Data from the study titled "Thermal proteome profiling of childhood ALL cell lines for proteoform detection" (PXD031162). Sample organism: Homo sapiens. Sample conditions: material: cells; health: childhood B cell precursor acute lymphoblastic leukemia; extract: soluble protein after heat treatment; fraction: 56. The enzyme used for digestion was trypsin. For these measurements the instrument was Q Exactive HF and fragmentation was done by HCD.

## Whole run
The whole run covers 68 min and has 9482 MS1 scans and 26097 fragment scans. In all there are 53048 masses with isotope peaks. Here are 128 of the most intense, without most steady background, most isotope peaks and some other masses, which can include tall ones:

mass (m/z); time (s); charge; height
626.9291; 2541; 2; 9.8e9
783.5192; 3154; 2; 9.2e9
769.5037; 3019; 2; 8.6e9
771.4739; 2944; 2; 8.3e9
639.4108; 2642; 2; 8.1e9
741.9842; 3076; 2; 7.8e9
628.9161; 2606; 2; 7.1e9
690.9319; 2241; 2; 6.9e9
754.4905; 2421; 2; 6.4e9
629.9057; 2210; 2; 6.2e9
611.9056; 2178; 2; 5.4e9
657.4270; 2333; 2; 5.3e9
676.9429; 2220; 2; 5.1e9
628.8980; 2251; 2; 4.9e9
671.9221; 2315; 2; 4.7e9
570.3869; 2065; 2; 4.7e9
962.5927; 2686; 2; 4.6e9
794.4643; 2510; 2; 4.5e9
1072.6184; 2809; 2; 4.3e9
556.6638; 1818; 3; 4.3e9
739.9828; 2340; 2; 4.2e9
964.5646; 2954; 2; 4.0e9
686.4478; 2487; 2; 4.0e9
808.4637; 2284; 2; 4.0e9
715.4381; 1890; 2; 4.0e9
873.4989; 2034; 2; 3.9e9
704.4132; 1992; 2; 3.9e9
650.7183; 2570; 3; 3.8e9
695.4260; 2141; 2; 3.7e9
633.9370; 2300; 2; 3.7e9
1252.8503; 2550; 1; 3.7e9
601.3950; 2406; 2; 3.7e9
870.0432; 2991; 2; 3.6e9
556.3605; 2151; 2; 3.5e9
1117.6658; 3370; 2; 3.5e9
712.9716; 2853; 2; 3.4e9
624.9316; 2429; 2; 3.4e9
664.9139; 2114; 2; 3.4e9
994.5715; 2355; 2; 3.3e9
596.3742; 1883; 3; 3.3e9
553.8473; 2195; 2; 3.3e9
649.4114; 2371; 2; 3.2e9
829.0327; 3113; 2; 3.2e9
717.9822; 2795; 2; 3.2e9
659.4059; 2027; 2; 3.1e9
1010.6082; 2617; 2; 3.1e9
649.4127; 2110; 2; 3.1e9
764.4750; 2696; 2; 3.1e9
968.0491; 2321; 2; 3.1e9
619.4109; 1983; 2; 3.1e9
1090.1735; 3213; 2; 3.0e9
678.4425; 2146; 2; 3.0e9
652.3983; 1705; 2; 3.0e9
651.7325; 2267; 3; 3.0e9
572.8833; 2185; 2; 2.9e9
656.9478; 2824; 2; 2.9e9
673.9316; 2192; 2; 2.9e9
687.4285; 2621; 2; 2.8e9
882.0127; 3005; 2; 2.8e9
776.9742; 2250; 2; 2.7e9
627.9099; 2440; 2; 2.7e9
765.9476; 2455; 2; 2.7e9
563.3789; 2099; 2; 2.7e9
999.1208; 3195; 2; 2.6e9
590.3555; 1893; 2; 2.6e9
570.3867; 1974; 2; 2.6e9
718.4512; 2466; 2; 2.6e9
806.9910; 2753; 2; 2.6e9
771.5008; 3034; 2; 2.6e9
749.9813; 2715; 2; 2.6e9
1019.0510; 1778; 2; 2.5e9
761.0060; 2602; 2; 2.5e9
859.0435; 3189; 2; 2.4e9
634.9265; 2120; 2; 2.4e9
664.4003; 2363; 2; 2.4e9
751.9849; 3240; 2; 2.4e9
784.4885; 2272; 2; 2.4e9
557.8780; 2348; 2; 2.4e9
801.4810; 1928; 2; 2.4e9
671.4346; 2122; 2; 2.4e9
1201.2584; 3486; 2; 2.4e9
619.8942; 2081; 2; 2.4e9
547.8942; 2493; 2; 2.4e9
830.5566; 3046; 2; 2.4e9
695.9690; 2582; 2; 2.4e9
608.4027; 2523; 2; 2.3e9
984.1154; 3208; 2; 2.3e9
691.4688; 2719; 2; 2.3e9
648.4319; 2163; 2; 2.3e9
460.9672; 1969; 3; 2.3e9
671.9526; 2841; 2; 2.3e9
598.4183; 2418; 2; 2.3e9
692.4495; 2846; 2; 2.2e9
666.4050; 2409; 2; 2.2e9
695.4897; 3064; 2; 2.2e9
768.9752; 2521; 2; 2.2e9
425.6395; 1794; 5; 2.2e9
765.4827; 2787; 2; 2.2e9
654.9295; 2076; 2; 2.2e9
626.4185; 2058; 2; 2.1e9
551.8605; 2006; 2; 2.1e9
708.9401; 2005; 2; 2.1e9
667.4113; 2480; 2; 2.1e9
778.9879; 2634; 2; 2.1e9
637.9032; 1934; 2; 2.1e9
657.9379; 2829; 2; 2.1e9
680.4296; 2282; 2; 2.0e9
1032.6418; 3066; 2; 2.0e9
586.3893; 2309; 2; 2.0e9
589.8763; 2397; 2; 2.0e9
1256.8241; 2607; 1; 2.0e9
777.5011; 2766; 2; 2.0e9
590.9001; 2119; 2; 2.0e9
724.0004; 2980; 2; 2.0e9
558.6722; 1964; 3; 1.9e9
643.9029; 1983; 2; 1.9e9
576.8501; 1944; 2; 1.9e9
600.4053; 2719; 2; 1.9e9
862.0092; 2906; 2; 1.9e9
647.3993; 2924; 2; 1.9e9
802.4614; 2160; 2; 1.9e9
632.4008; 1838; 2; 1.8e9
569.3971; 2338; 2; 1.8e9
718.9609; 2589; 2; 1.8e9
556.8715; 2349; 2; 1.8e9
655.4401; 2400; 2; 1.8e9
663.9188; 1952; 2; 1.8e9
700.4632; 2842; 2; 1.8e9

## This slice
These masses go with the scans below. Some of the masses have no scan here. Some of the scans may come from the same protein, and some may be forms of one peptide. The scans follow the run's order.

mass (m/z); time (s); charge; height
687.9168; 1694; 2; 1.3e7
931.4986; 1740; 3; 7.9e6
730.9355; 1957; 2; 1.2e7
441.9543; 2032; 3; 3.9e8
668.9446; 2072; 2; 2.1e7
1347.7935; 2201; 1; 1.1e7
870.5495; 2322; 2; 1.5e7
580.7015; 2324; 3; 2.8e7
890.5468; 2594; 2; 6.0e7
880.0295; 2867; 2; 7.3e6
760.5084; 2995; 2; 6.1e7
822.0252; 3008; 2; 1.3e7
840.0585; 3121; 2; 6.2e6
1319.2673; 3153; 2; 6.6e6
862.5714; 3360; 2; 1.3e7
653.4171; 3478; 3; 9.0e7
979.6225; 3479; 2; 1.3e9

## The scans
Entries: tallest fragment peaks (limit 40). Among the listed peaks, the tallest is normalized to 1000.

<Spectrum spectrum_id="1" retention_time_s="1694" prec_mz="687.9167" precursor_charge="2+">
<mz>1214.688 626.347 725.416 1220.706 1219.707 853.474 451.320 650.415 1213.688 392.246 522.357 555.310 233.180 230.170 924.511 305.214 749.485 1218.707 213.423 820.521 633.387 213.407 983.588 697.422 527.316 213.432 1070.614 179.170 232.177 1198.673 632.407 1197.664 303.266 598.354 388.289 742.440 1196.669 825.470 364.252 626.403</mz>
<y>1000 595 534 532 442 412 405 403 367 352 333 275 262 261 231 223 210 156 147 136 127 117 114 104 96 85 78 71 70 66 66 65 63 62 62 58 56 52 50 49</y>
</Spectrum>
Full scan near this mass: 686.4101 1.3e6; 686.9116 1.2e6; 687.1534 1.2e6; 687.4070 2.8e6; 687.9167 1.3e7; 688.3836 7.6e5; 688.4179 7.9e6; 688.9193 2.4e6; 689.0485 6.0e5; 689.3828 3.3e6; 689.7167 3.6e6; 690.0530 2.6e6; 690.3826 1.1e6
Sequence: [TMTpro]-SYAVQAK[TMTpro] [0.99]
Assignments:
- y1, 451.320
- y2, 522.357
- y3, 650.415
- y4, 749.485
- y5, 820.521
- y6, 983.588
- b1, 392.246
- b2, 555.310
- b3, 626.347
- b4, 725.416
- b5, 853.474
- b6, 924.511
- y3-H2O, 632.407
- y3-NH3, 633.387
- a1, 364.252
- a2, 527.316
- a3, 598.354
- a4, 697.422
- tag ion, 305.214

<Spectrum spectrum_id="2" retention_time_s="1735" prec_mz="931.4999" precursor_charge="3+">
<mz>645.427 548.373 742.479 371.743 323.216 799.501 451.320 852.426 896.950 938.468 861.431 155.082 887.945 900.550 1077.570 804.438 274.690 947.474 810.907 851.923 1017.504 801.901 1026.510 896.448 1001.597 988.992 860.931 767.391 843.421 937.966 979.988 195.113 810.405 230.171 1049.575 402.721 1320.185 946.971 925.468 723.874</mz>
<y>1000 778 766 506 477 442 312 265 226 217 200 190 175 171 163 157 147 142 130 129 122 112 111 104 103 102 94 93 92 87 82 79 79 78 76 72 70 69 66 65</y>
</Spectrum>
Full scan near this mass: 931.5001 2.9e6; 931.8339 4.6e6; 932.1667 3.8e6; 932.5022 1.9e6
Sequence: [TMTpro]-MRPDVSSPPSSSSTATTGPPPK[TMTpro] [0.99]
Assignments:
- y1, 451.320
- y2, 548.373
- y2++, 274.690
- y3, 645.427
- y3++, 323.216
- y4, 742.479
- y4++, 371.743
- y5, 799.501
- y6, 900.550
- y7, 1001.597
- b4, 804.438
- b4++, 402.721
- b7, 1077.570
- b13++, 810.405
- b14++, 860.931
- b15++, 896.448
- b16++, 946.971
- b14-H2O++, 851.923
- b16-H2O++, 937.966
- b17-NH3++, 988.992
- a7, 1049.575
- internal GP, 155.082
- internal PP, 195.113
- b13++ isotope, 810.907
- b16++ isotope, 947.474

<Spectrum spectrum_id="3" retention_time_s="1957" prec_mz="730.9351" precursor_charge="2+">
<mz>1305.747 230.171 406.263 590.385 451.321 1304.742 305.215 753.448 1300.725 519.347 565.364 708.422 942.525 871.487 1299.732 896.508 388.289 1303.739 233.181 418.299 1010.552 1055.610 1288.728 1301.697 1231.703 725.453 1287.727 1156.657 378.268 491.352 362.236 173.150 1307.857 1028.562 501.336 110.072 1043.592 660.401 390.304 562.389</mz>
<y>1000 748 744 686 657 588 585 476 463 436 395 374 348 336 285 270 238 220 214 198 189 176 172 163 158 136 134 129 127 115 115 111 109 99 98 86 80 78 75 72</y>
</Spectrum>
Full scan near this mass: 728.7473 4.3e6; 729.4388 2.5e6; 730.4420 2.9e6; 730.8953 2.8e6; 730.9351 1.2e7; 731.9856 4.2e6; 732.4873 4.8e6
Sequence: [TMTpro]-TIAYE[Methyl]NK[TMTpro] [0.90]
Assignments:
- y1, 451.321
- y2, 565.364
- y3, 708.422
- y4, 871.487
- y5, 942.525
- y6, 1055.610
- b1, 406.263
- b2, 519.347
- b3, 590.385
- b4, 753.448
- b5, 896.508
- b6, 1010.552
- b2-H2O, 501.336
- a1, 378.268
- a2, 491.352
- a3, 562.389
- a4, 725.453
- tag ion, 305.215

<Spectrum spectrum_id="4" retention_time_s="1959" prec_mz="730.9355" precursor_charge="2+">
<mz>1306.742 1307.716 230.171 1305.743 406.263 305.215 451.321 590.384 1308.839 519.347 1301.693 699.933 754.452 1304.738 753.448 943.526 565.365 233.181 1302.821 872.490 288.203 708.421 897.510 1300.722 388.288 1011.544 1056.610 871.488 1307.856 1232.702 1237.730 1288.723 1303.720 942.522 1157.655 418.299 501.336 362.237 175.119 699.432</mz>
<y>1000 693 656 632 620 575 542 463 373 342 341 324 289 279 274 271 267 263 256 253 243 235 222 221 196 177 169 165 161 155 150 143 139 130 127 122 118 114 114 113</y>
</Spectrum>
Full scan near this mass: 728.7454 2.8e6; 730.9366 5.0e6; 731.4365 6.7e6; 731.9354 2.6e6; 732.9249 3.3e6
The same precursor as scan 3 and at about the same time. Shared peaks include that scan's b2, b3, b4, y1, y2, y3, y4 and y5.
Sequence: [TMTpro]-TIAYE[Methyl]NK[TMTpro] [0.90]
Assignments:
- y1, 451.321
- y2, 565.365
- y3, 708.421
- y4, 871.488
- y5, 942.522
- b1, 406.263
- b2, 519.347
- b3, 590.384
- b4, 753.448
- b2-H2O, 501.336
- tag ion, 305.215

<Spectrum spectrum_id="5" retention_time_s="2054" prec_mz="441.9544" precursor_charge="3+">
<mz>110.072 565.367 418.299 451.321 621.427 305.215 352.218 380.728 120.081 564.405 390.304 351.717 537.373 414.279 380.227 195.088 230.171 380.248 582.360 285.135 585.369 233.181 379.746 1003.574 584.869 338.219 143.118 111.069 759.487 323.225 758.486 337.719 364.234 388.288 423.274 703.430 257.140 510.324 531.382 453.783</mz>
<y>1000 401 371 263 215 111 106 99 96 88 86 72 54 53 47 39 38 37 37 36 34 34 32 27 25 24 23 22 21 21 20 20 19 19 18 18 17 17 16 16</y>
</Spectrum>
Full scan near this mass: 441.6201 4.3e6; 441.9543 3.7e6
Sequence: [TMTpro]-LPTSGLK[TMTpro] [0.70]
Assignments:
- y1, 451.321
- y2, 564.405
- y3, 621.427
- y6++, 453.783
- b1, 418.299
- b4, 703.430
- a1, 390.304
- tag ion, 305.215

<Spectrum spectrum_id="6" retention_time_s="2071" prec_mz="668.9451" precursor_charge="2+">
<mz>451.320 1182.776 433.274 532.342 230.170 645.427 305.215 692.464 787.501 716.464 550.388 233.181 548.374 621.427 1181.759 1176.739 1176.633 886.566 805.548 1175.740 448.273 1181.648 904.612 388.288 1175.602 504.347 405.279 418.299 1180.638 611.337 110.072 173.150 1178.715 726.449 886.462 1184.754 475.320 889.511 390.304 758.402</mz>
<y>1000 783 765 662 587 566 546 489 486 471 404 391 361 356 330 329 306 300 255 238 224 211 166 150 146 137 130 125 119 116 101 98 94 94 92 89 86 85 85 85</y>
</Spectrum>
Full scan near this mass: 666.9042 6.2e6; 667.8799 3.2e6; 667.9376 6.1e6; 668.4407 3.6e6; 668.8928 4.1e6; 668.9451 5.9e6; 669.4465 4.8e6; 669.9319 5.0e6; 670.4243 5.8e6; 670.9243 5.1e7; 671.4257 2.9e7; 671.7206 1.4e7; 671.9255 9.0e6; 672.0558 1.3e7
Sequence: [TMTpro]-QVIAAVK[TMTpro] [0.99]
Assignments:
- y1, 451.320
- y2, 550.388
- y3, 621.427
- y4, 692.464
- y5, 805.548
- y6, 904.612
- b1, 433.274
- b2, 532.342
- b3, 645.427
- b4, 716.464
- b5, 787.501
- b6, 886.566
- a1, 405.279
- a2, 504.347
- tag ion, 305.215

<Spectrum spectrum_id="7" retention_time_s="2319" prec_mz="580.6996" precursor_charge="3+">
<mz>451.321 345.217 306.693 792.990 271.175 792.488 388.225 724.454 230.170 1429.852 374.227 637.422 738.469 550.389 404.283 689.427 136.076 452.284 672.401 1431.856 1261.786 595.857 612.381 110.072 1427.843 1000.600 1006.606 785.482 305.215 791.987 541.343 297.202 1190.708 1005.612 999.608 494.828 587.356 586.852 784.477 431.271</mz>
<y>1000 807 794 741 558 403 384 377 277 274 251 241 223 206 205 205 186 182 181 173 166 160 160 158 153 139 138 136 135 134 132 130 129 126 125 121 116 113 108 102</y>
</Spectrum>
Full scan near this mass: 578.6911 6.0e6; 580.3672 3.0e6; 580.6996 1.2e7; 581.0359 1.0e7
Sequence: [TMTpro]-RIDITLSSVK[TMTpro] [0.99]
Assignments:
- y1, 451.321
- y2, 550.389
- y3, 637.422
- y4, 724.454
- b3, 689.427
- b3++, 345.217
- b5++, 452.284
- b8, 1190.708
- b8++, 595.857
- b3-NH3, 672.401
- b4-NH3, 785.482
- b8-H2O++, 586.852
- tag ion, 305.215
- b8-H2O++ isotope, 587.356

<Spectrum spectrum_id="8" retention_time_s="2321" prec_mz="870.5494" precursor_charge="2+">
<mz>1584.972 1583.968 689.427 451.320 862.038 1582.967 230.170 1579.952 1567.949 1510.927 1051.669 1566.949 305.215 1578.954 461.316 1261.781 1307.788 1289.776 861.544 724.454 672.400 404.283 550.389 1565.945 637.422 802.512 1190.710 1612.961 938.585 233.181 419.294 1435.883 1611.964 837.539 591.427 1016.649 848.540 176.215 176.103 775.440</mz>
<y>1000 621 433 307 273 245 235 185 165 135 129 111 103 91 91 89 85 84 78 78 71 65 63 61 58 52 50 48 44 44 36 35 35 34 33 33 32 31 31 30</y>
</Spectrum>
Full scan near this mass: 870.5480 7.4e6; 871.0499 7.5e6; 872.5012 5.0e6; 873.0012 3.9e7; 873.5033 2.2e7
Same neutral mass as scan 7, at another charge and at about the same time. Recurring here: that scan's b3, b8, y1, y2, y3 and y4.
Sequence: [TMTpro]-RIDITLSSVK[TMTpro] [0.99]
Assignments:
- y1, 451.320
- y2, 550.389
- y3, 637.422
- y4, 724.454
- y5, 837.539
- y6, 938.585
- y7, 1051.669
- b1, 461.316
- b3, 689.427
- b4, 802.512
- b6, 1016.649
- b8, 1190.710
- b9, 1289.776
- y9-H2O, 1261.781
- b3-NH3, 672.400
- parent-H2O++, 861.544
- parent-NH3++, 862.038
- tag ion, 305.215

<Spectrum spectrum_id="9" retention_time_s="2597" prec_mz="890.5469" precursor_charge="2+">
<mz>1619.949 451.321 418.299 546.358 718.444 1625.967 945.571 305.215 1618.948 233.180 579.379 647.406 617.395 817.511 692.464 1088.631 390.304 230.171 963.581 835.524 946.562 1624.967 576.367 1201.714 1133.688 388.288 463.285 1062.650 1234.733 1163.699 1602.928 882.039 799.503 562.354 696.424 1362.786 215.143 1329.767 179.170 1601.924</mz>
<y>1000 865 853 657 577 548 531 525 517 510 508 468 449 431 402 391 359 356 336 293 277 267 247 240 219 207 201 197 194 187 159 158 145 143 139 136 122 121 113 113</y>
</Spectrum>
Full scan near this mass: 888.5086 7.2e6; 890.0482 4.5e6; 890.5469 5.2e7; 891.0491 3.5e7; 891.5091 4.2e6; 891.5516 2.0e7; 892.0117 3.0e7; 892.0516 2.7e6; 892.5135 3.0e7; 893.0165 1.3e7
Sequence: [TMTpro]-LQATVQE[Methyl]LQK[TMTpro] [0.90]
Assignments:
- y1, 451.321
- y2, 579.379
- y3, 692.464
- y4, 835.524
- y5, 963.581
- y6, 1062.650
- y7, 1163.699
- y8, 1234.733
- y9, 1362.786
- b1, 418.299
- b2, 546.358
- b3, 617.395
- b4, 718.444
- b5, 817.511
- b6, 945.571
- b7, 1088.631
- b8, 1201.714
- b9, 1329.767
- y2-NH3, 562.354
- y5-NH3, 946.562
- b5-H2O, 799.503
- a1, 390.304
- parent-NH3++, 882.039
- tag ion, 305.215

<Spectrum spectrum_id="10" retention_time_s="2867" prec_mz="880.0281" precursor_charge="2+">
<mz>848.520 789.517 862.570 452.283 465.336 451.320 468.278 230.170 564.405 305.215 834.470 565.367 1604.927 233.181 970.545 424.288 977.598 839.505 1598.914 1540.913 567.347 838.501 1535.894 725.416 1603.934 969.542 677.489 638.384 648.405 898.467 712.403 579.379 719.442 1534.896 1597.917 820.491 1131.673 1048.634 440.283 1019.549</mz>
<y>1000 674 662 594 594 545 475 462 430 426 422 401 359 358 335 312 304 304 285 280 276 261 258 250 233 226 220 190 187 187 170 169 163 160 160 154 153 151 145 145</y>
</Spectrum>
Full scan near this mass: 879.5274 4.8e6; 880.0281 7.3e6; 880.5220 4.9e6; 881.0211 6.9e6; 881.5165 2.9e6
Sequence: [TMTpro]-YVASLMPLQK[TMTpro] picked at isotope +1 [0.99]
Assignments:
- y1, 451.320
- y2, 579.379
- y4, 789.517
- b1, 468.278
- b2, 567.347
- b3, 638.384
- b4, 725.416
- b5, 838.501
- b6, 969.542
- b5-H2O, 820.491
- a1, 440.283
- tag ion, 305.215
- b5 isotope, 839.505
- b6 isotope, 970.545

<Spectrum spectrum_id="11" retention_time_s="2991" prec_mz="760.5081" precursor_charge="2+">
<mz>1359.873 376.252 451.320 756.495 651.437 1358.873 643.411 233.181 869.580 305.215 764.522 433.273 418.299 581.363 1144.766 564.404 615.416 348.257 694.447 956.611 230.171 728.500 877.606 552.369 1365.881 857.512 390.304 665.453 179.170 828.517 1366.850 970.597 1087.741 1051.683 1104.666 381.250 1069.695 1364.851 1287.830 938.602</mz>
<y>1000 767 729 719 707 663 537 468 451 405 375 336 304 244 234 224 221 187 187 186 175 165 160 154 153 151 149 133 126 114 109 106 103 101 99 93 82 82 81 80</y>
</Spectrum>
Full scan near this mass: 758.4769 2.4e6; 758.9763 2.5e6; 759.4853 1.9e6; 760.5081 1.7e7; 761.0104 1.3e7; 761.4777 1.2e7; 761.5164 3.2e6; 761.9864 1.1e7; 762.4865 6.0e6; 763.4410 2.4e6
Sequence: [TMTpro]-AGPLLISLK[TMTpro] [0.99]
Assignments:
- y1, 451.320
- y2, 564.404
- y3, 651.437
- y4, 764.522
- y5, 877.606
- y7, 1087.741
- y8, 1144.766
- b1, 376.252
- b2, 433.273
- b4, 643.411
- b5, 756.495
- b6, 869.580
- b7, 956.611
- b8, 1069.695
- b7-H2O, 938.602
- b8-H2O, 1051.683
- a1, 348.257
- a4, 615.416
- a5, 728.500
- internal GPLL, 381.250
- tag ion, 305.215

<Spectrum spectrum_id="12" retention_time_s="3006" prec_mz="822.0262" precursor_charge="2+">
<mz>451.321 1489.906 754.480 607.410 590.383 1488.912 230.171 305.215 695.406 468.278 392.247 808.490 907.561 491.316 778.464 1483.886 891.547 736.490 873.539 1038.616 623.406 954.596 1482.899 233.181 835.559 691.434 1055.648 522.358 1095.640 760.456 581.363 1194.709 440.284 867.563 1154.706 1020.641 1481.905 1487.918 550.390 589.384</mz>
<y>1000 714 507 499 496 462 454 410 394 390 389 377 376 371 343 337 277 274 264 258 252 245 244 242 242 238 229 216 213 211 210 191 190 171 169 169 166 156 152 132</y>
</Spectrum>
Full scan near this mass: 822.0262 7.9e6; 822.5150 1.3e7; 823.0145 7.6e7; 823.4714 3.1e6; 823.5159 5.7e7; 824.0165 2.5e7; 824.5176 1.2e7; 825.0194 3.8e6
Sequence: [TMTpro]-YLNIVLTAK[TMTpro] [0.99]
Assignments:
- y1, 451.321
- y2, 522.358
- y3, 623.406
- y4, 736.490
- y5, 835.559
- b1, 468.278
- b2, 581.363
- b3, 695.406
- b4, 808.490
- b5, 907.561
- b6, 1020.641
- a1, 440.284
- tag ion, 305.215

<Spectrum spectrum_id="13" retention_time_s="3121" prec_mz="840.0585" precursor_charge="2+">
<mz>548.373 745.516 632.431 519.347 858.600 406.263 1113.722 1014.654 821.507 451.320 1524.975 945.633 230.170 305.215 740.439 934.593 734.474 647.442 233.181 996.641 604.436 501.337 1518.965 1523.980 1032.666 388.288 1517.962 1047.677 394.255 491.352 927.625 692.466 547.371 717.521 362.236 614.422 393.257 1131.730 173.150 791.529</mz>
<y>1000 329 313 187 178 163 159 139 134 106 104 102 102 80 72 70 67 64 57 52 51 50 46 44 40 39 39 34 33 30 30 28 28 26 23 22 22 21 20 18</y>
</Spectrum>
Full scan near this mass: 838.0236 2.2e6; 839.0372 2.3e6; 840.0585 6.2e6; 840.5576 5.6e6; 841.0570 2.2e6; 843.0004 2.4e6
Sequence: [TMTpro]-TLLLLSSVPK[TMTpro] [0.90]
Assignments:
- y1, 451.320
- y2, 548.373
- y3, 647.442
- y4, 734.474
- y5, 821.507
- y6, 934.593
- y7, 1047.677
- b1, 406.263
- b2, 519.347
- b3, 632.431
- b4, 745.516
- b5, 858.600
- b6, 945.633
- b7, 1032.666
- b8, 1131.730
- b2-H2O, 501.337
- b3-H2O, 614.422
- b6-H2O, 927.625
- b7-H2O, 1014.654
- b8-H2O, 1113.722
- a2, 491.352
- a3, 604.436
- a4, 717.521
- tag ion, 305.215

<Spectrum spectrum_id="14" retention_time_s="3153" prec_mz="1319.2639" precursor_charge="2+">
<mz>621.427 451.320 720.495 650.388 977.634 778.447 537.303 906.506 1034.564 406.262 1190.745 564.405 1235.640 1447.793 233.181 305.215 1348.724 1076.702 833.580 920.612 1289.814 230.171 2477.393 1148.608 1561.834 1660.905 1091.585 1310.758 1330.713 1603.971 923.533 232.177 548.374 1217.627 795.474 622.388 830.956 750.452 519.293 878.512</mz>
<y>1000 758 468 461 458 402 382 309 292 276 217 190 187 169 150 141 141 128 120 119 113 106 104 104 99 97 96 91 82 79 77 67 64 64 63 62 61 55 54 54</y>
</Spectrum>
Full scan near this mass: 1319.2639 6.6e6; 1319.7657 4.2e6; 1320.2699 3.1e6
Sequence: [TMTpro]-TMIQQQGGSIVNVGSIVGLK[TMTpro] [0.99]
Assignments:
- y1, 451.320
- y2, 564.405
- y3, 621.427
- y4, 720.495
- y5, 833.580
- y6, 920.612
- y7, 977.634
- y8, 1076.702
- y9, 1190.745
- y10, 1289.814
- y14, 1603.971
- b1, 406.262
- b2, 537.303
- b3, 650.388
- b4, 778.447
- b5, 906.506
- b6, 1034.564
- b7, 1091.585
- b8, 1148.608
- b9, 1235.640
- b10, 1348.724
- b11, 1447.793
- b12, 1561.834
- b13, 1660.905
- b2-H2O, 519.293
- b9-H2O, 1217.627
- b10-H2O, 1330.713
- a3, 622.388
- a4, 750.452
- a5, 878.512
- parent-NH3++, 1310.758
- tag ion, 305.215

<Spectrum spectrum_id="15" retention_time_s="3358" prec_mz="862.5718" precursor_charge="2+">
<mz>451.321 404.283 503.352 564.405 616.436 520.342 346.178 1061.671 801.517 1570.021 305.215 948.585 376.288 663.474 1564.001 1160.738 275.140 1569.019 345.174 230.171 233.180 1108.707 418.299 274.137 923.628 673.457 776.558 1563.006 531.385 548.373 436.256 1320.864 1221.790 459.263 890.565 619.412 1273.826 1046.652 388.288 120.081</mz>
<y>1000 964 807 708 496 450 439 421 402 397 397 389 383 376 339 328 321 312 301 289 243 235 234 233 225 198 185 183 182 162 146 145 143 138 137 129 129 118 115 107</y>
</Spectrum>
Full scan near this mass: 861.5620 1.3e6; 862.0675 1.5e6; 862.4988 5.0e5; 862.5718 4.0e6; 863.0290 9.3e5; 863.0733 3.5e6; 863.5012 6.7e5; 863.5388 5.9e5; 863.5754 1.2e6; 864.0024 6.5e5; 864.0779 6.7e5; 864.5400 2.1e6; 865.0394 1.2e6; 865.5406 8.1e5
Sequence: [TMTpro]-VVLGQFLVLK[TMTpro] [0.99]
Assignments:
- y1, 451.321
- y2, 564.405
- y3, 663.474
- y4, 776.558
- y5, 923.628
- y7, 1108.707
- y8, 1221.790
- y9, 1320.864
- b1, 404.283
- b2, 503.352
- b3, 616.436
- b4, 673.457
- b5, 801.517
- b6, 948.585
- b7, 1061.671
- b8, 1160.738
- b9, 1273.826
- a1, 376.288
- imm. F, 120.081
- tag ion, 305.215

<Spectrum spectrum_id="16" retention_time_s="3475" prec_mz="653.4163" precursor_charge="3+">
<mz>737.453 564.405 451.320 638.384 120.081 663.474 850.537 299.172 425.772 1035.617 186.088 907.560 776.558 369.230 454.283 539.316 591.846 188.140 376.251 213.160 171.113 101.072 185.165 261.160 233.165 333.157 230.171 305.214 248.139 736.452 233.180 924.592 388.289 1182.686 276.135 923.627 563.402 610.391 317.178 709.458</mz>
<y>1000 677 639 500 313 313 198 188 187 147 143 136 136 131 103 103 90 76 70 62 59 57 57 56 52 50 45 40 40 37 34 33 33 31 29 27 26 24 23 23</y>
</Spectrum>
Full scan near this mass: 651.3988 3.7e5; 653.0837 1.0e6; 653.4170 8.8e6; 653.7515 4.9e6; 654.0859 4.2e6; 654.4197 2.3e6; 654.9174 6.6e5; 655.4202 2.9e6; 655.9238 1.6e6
Compared with scan 15, this peptide measures about 234.10 Da heavier. Shared peaks include scan 15's y1, y2, y3, y4 and y5. Shifted by that mass: that scan's b1 to 638.384 (b3 here), b2 to 737.453 (b4 here), b3 to 850.537 (b5 here), b4 to 907.560 (b6 here), b5 to 1035.617 (b7 here).
Sequence: [TMTpro]-AYVVLGQFLVLK[TMTpro] [0.99]
Assignments:
- y1, 451.320
- y2, 564.405
- y3, 663.474
- y4, 776.558
- y5, 923.627
- b1, 376.251
- b2, 539.316
- b3, 638.384
- b4, 737.453
- b5, 850.537
- b6, 907.560
- b7, 1035.617
- b8, 1182.686
- a3, 610.391
- a4, 709.458
- internal LG, 171.113
- internal VL-CO, 185.165
- internal GQ, 186.088
- internal VL, 213.160
- internal FL-CO, 233.165
- internal QF-CO, 248.139
- internal FL, 261.160
- internal QF, 276.135
- internal LGQ, 299.172
- internal GQF, 333.157
- imm. Q, 101.072
- imm. F, 120.081
- tag ion, 305.214

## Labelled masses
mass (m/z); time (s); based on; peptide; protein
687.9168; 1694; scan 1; [TMTpro]-SYAVQAK[TMTpro]; EZR (or a close relative)
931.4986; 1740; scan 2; [TMTpro]-MRPDVSSPPSSSSTATTGPPPK[TMTpro]; NR3C1
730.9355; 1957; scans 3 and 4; [TMTpro]-TIAYE[Methyl]NK[TMTpro]; LGALS3BP
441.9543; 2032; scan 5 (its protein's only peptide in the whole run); [TMTpro]-LPTSGLK[TMTpro] (uncertain); SRSF1, if the peptide is right (rests on one peptide)
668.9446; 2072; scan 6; [TMTpro]-QVIAAVK[TMTpro]; NR3C1
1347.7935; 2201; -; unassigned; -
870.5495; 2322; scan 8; [TMTpro]-RIDITLSSVK[TMTpro]; LGALS3BP
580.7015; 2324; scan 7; [TMTpro]-RIDITLSSVK[TMTpro]; LGALS3BP
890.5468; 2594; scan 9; [TMTpro]-LQATVQE[Methyl]LQK[TMTpro]; CORO1A
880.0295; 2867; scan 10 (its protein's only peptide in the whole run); [TMTpro]-YVASLMPLQK[TMTpro] picked at isotope +1; DENND6A (rests on one peptide)
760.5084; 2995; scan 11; [TMTpro]-AGPLLISLK[TMTpro]; CORO1A
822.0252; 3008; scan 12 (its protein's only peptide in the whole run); [TMTpro]-YLNIVLTAK[TMTpro]; COG1 (rests on one peptide)
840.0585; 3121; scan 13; [TMTpro]-TLLLLSSVPK[TMTpro]; NR3C1
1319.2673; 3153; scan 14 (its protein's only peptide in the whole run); [TMTpro]-TMIQQQGGSIVNVGSIVGLK[TMTpro]; CBR4 (rests on one peptide)
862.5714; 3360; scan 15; [TMTpro]-VVLGQFLVLK[TMTpro]; BANF1
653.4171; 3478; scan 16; [TMTpro]-AYVVLGQFLVLK[TMTpro]; BANF1
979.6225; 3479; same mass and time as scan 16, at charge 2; [TMTpro]-AYVVLGQFLVLK[TMTpro]; BANF1

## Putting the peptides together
- Scans 2, 6 and 13: 3 peptides of Glucocorticoid receptor (NR3C1, P04150). These scans cover residues 398-419, 570-576 and 668-677 of its 777 residues.
- Scans 3, 4, 7 and 8: 2 peptides of Galectin-3-binding protein (LGALS3BP, Q08380). These scans cover residues 216-225 and 515-521 of its 585 residues.
- Scans 9 and 11: 2 peptides of Coronin-1A (CORO1A, P31146). These scans cover residues 385-393 and 440-449 of its 461 residues.
- Scans 15 and 16: 2 peptides of Barrier-to-autointegration factor (BANF1, O75531). These scans cover residues 42-53 of its 89 residues.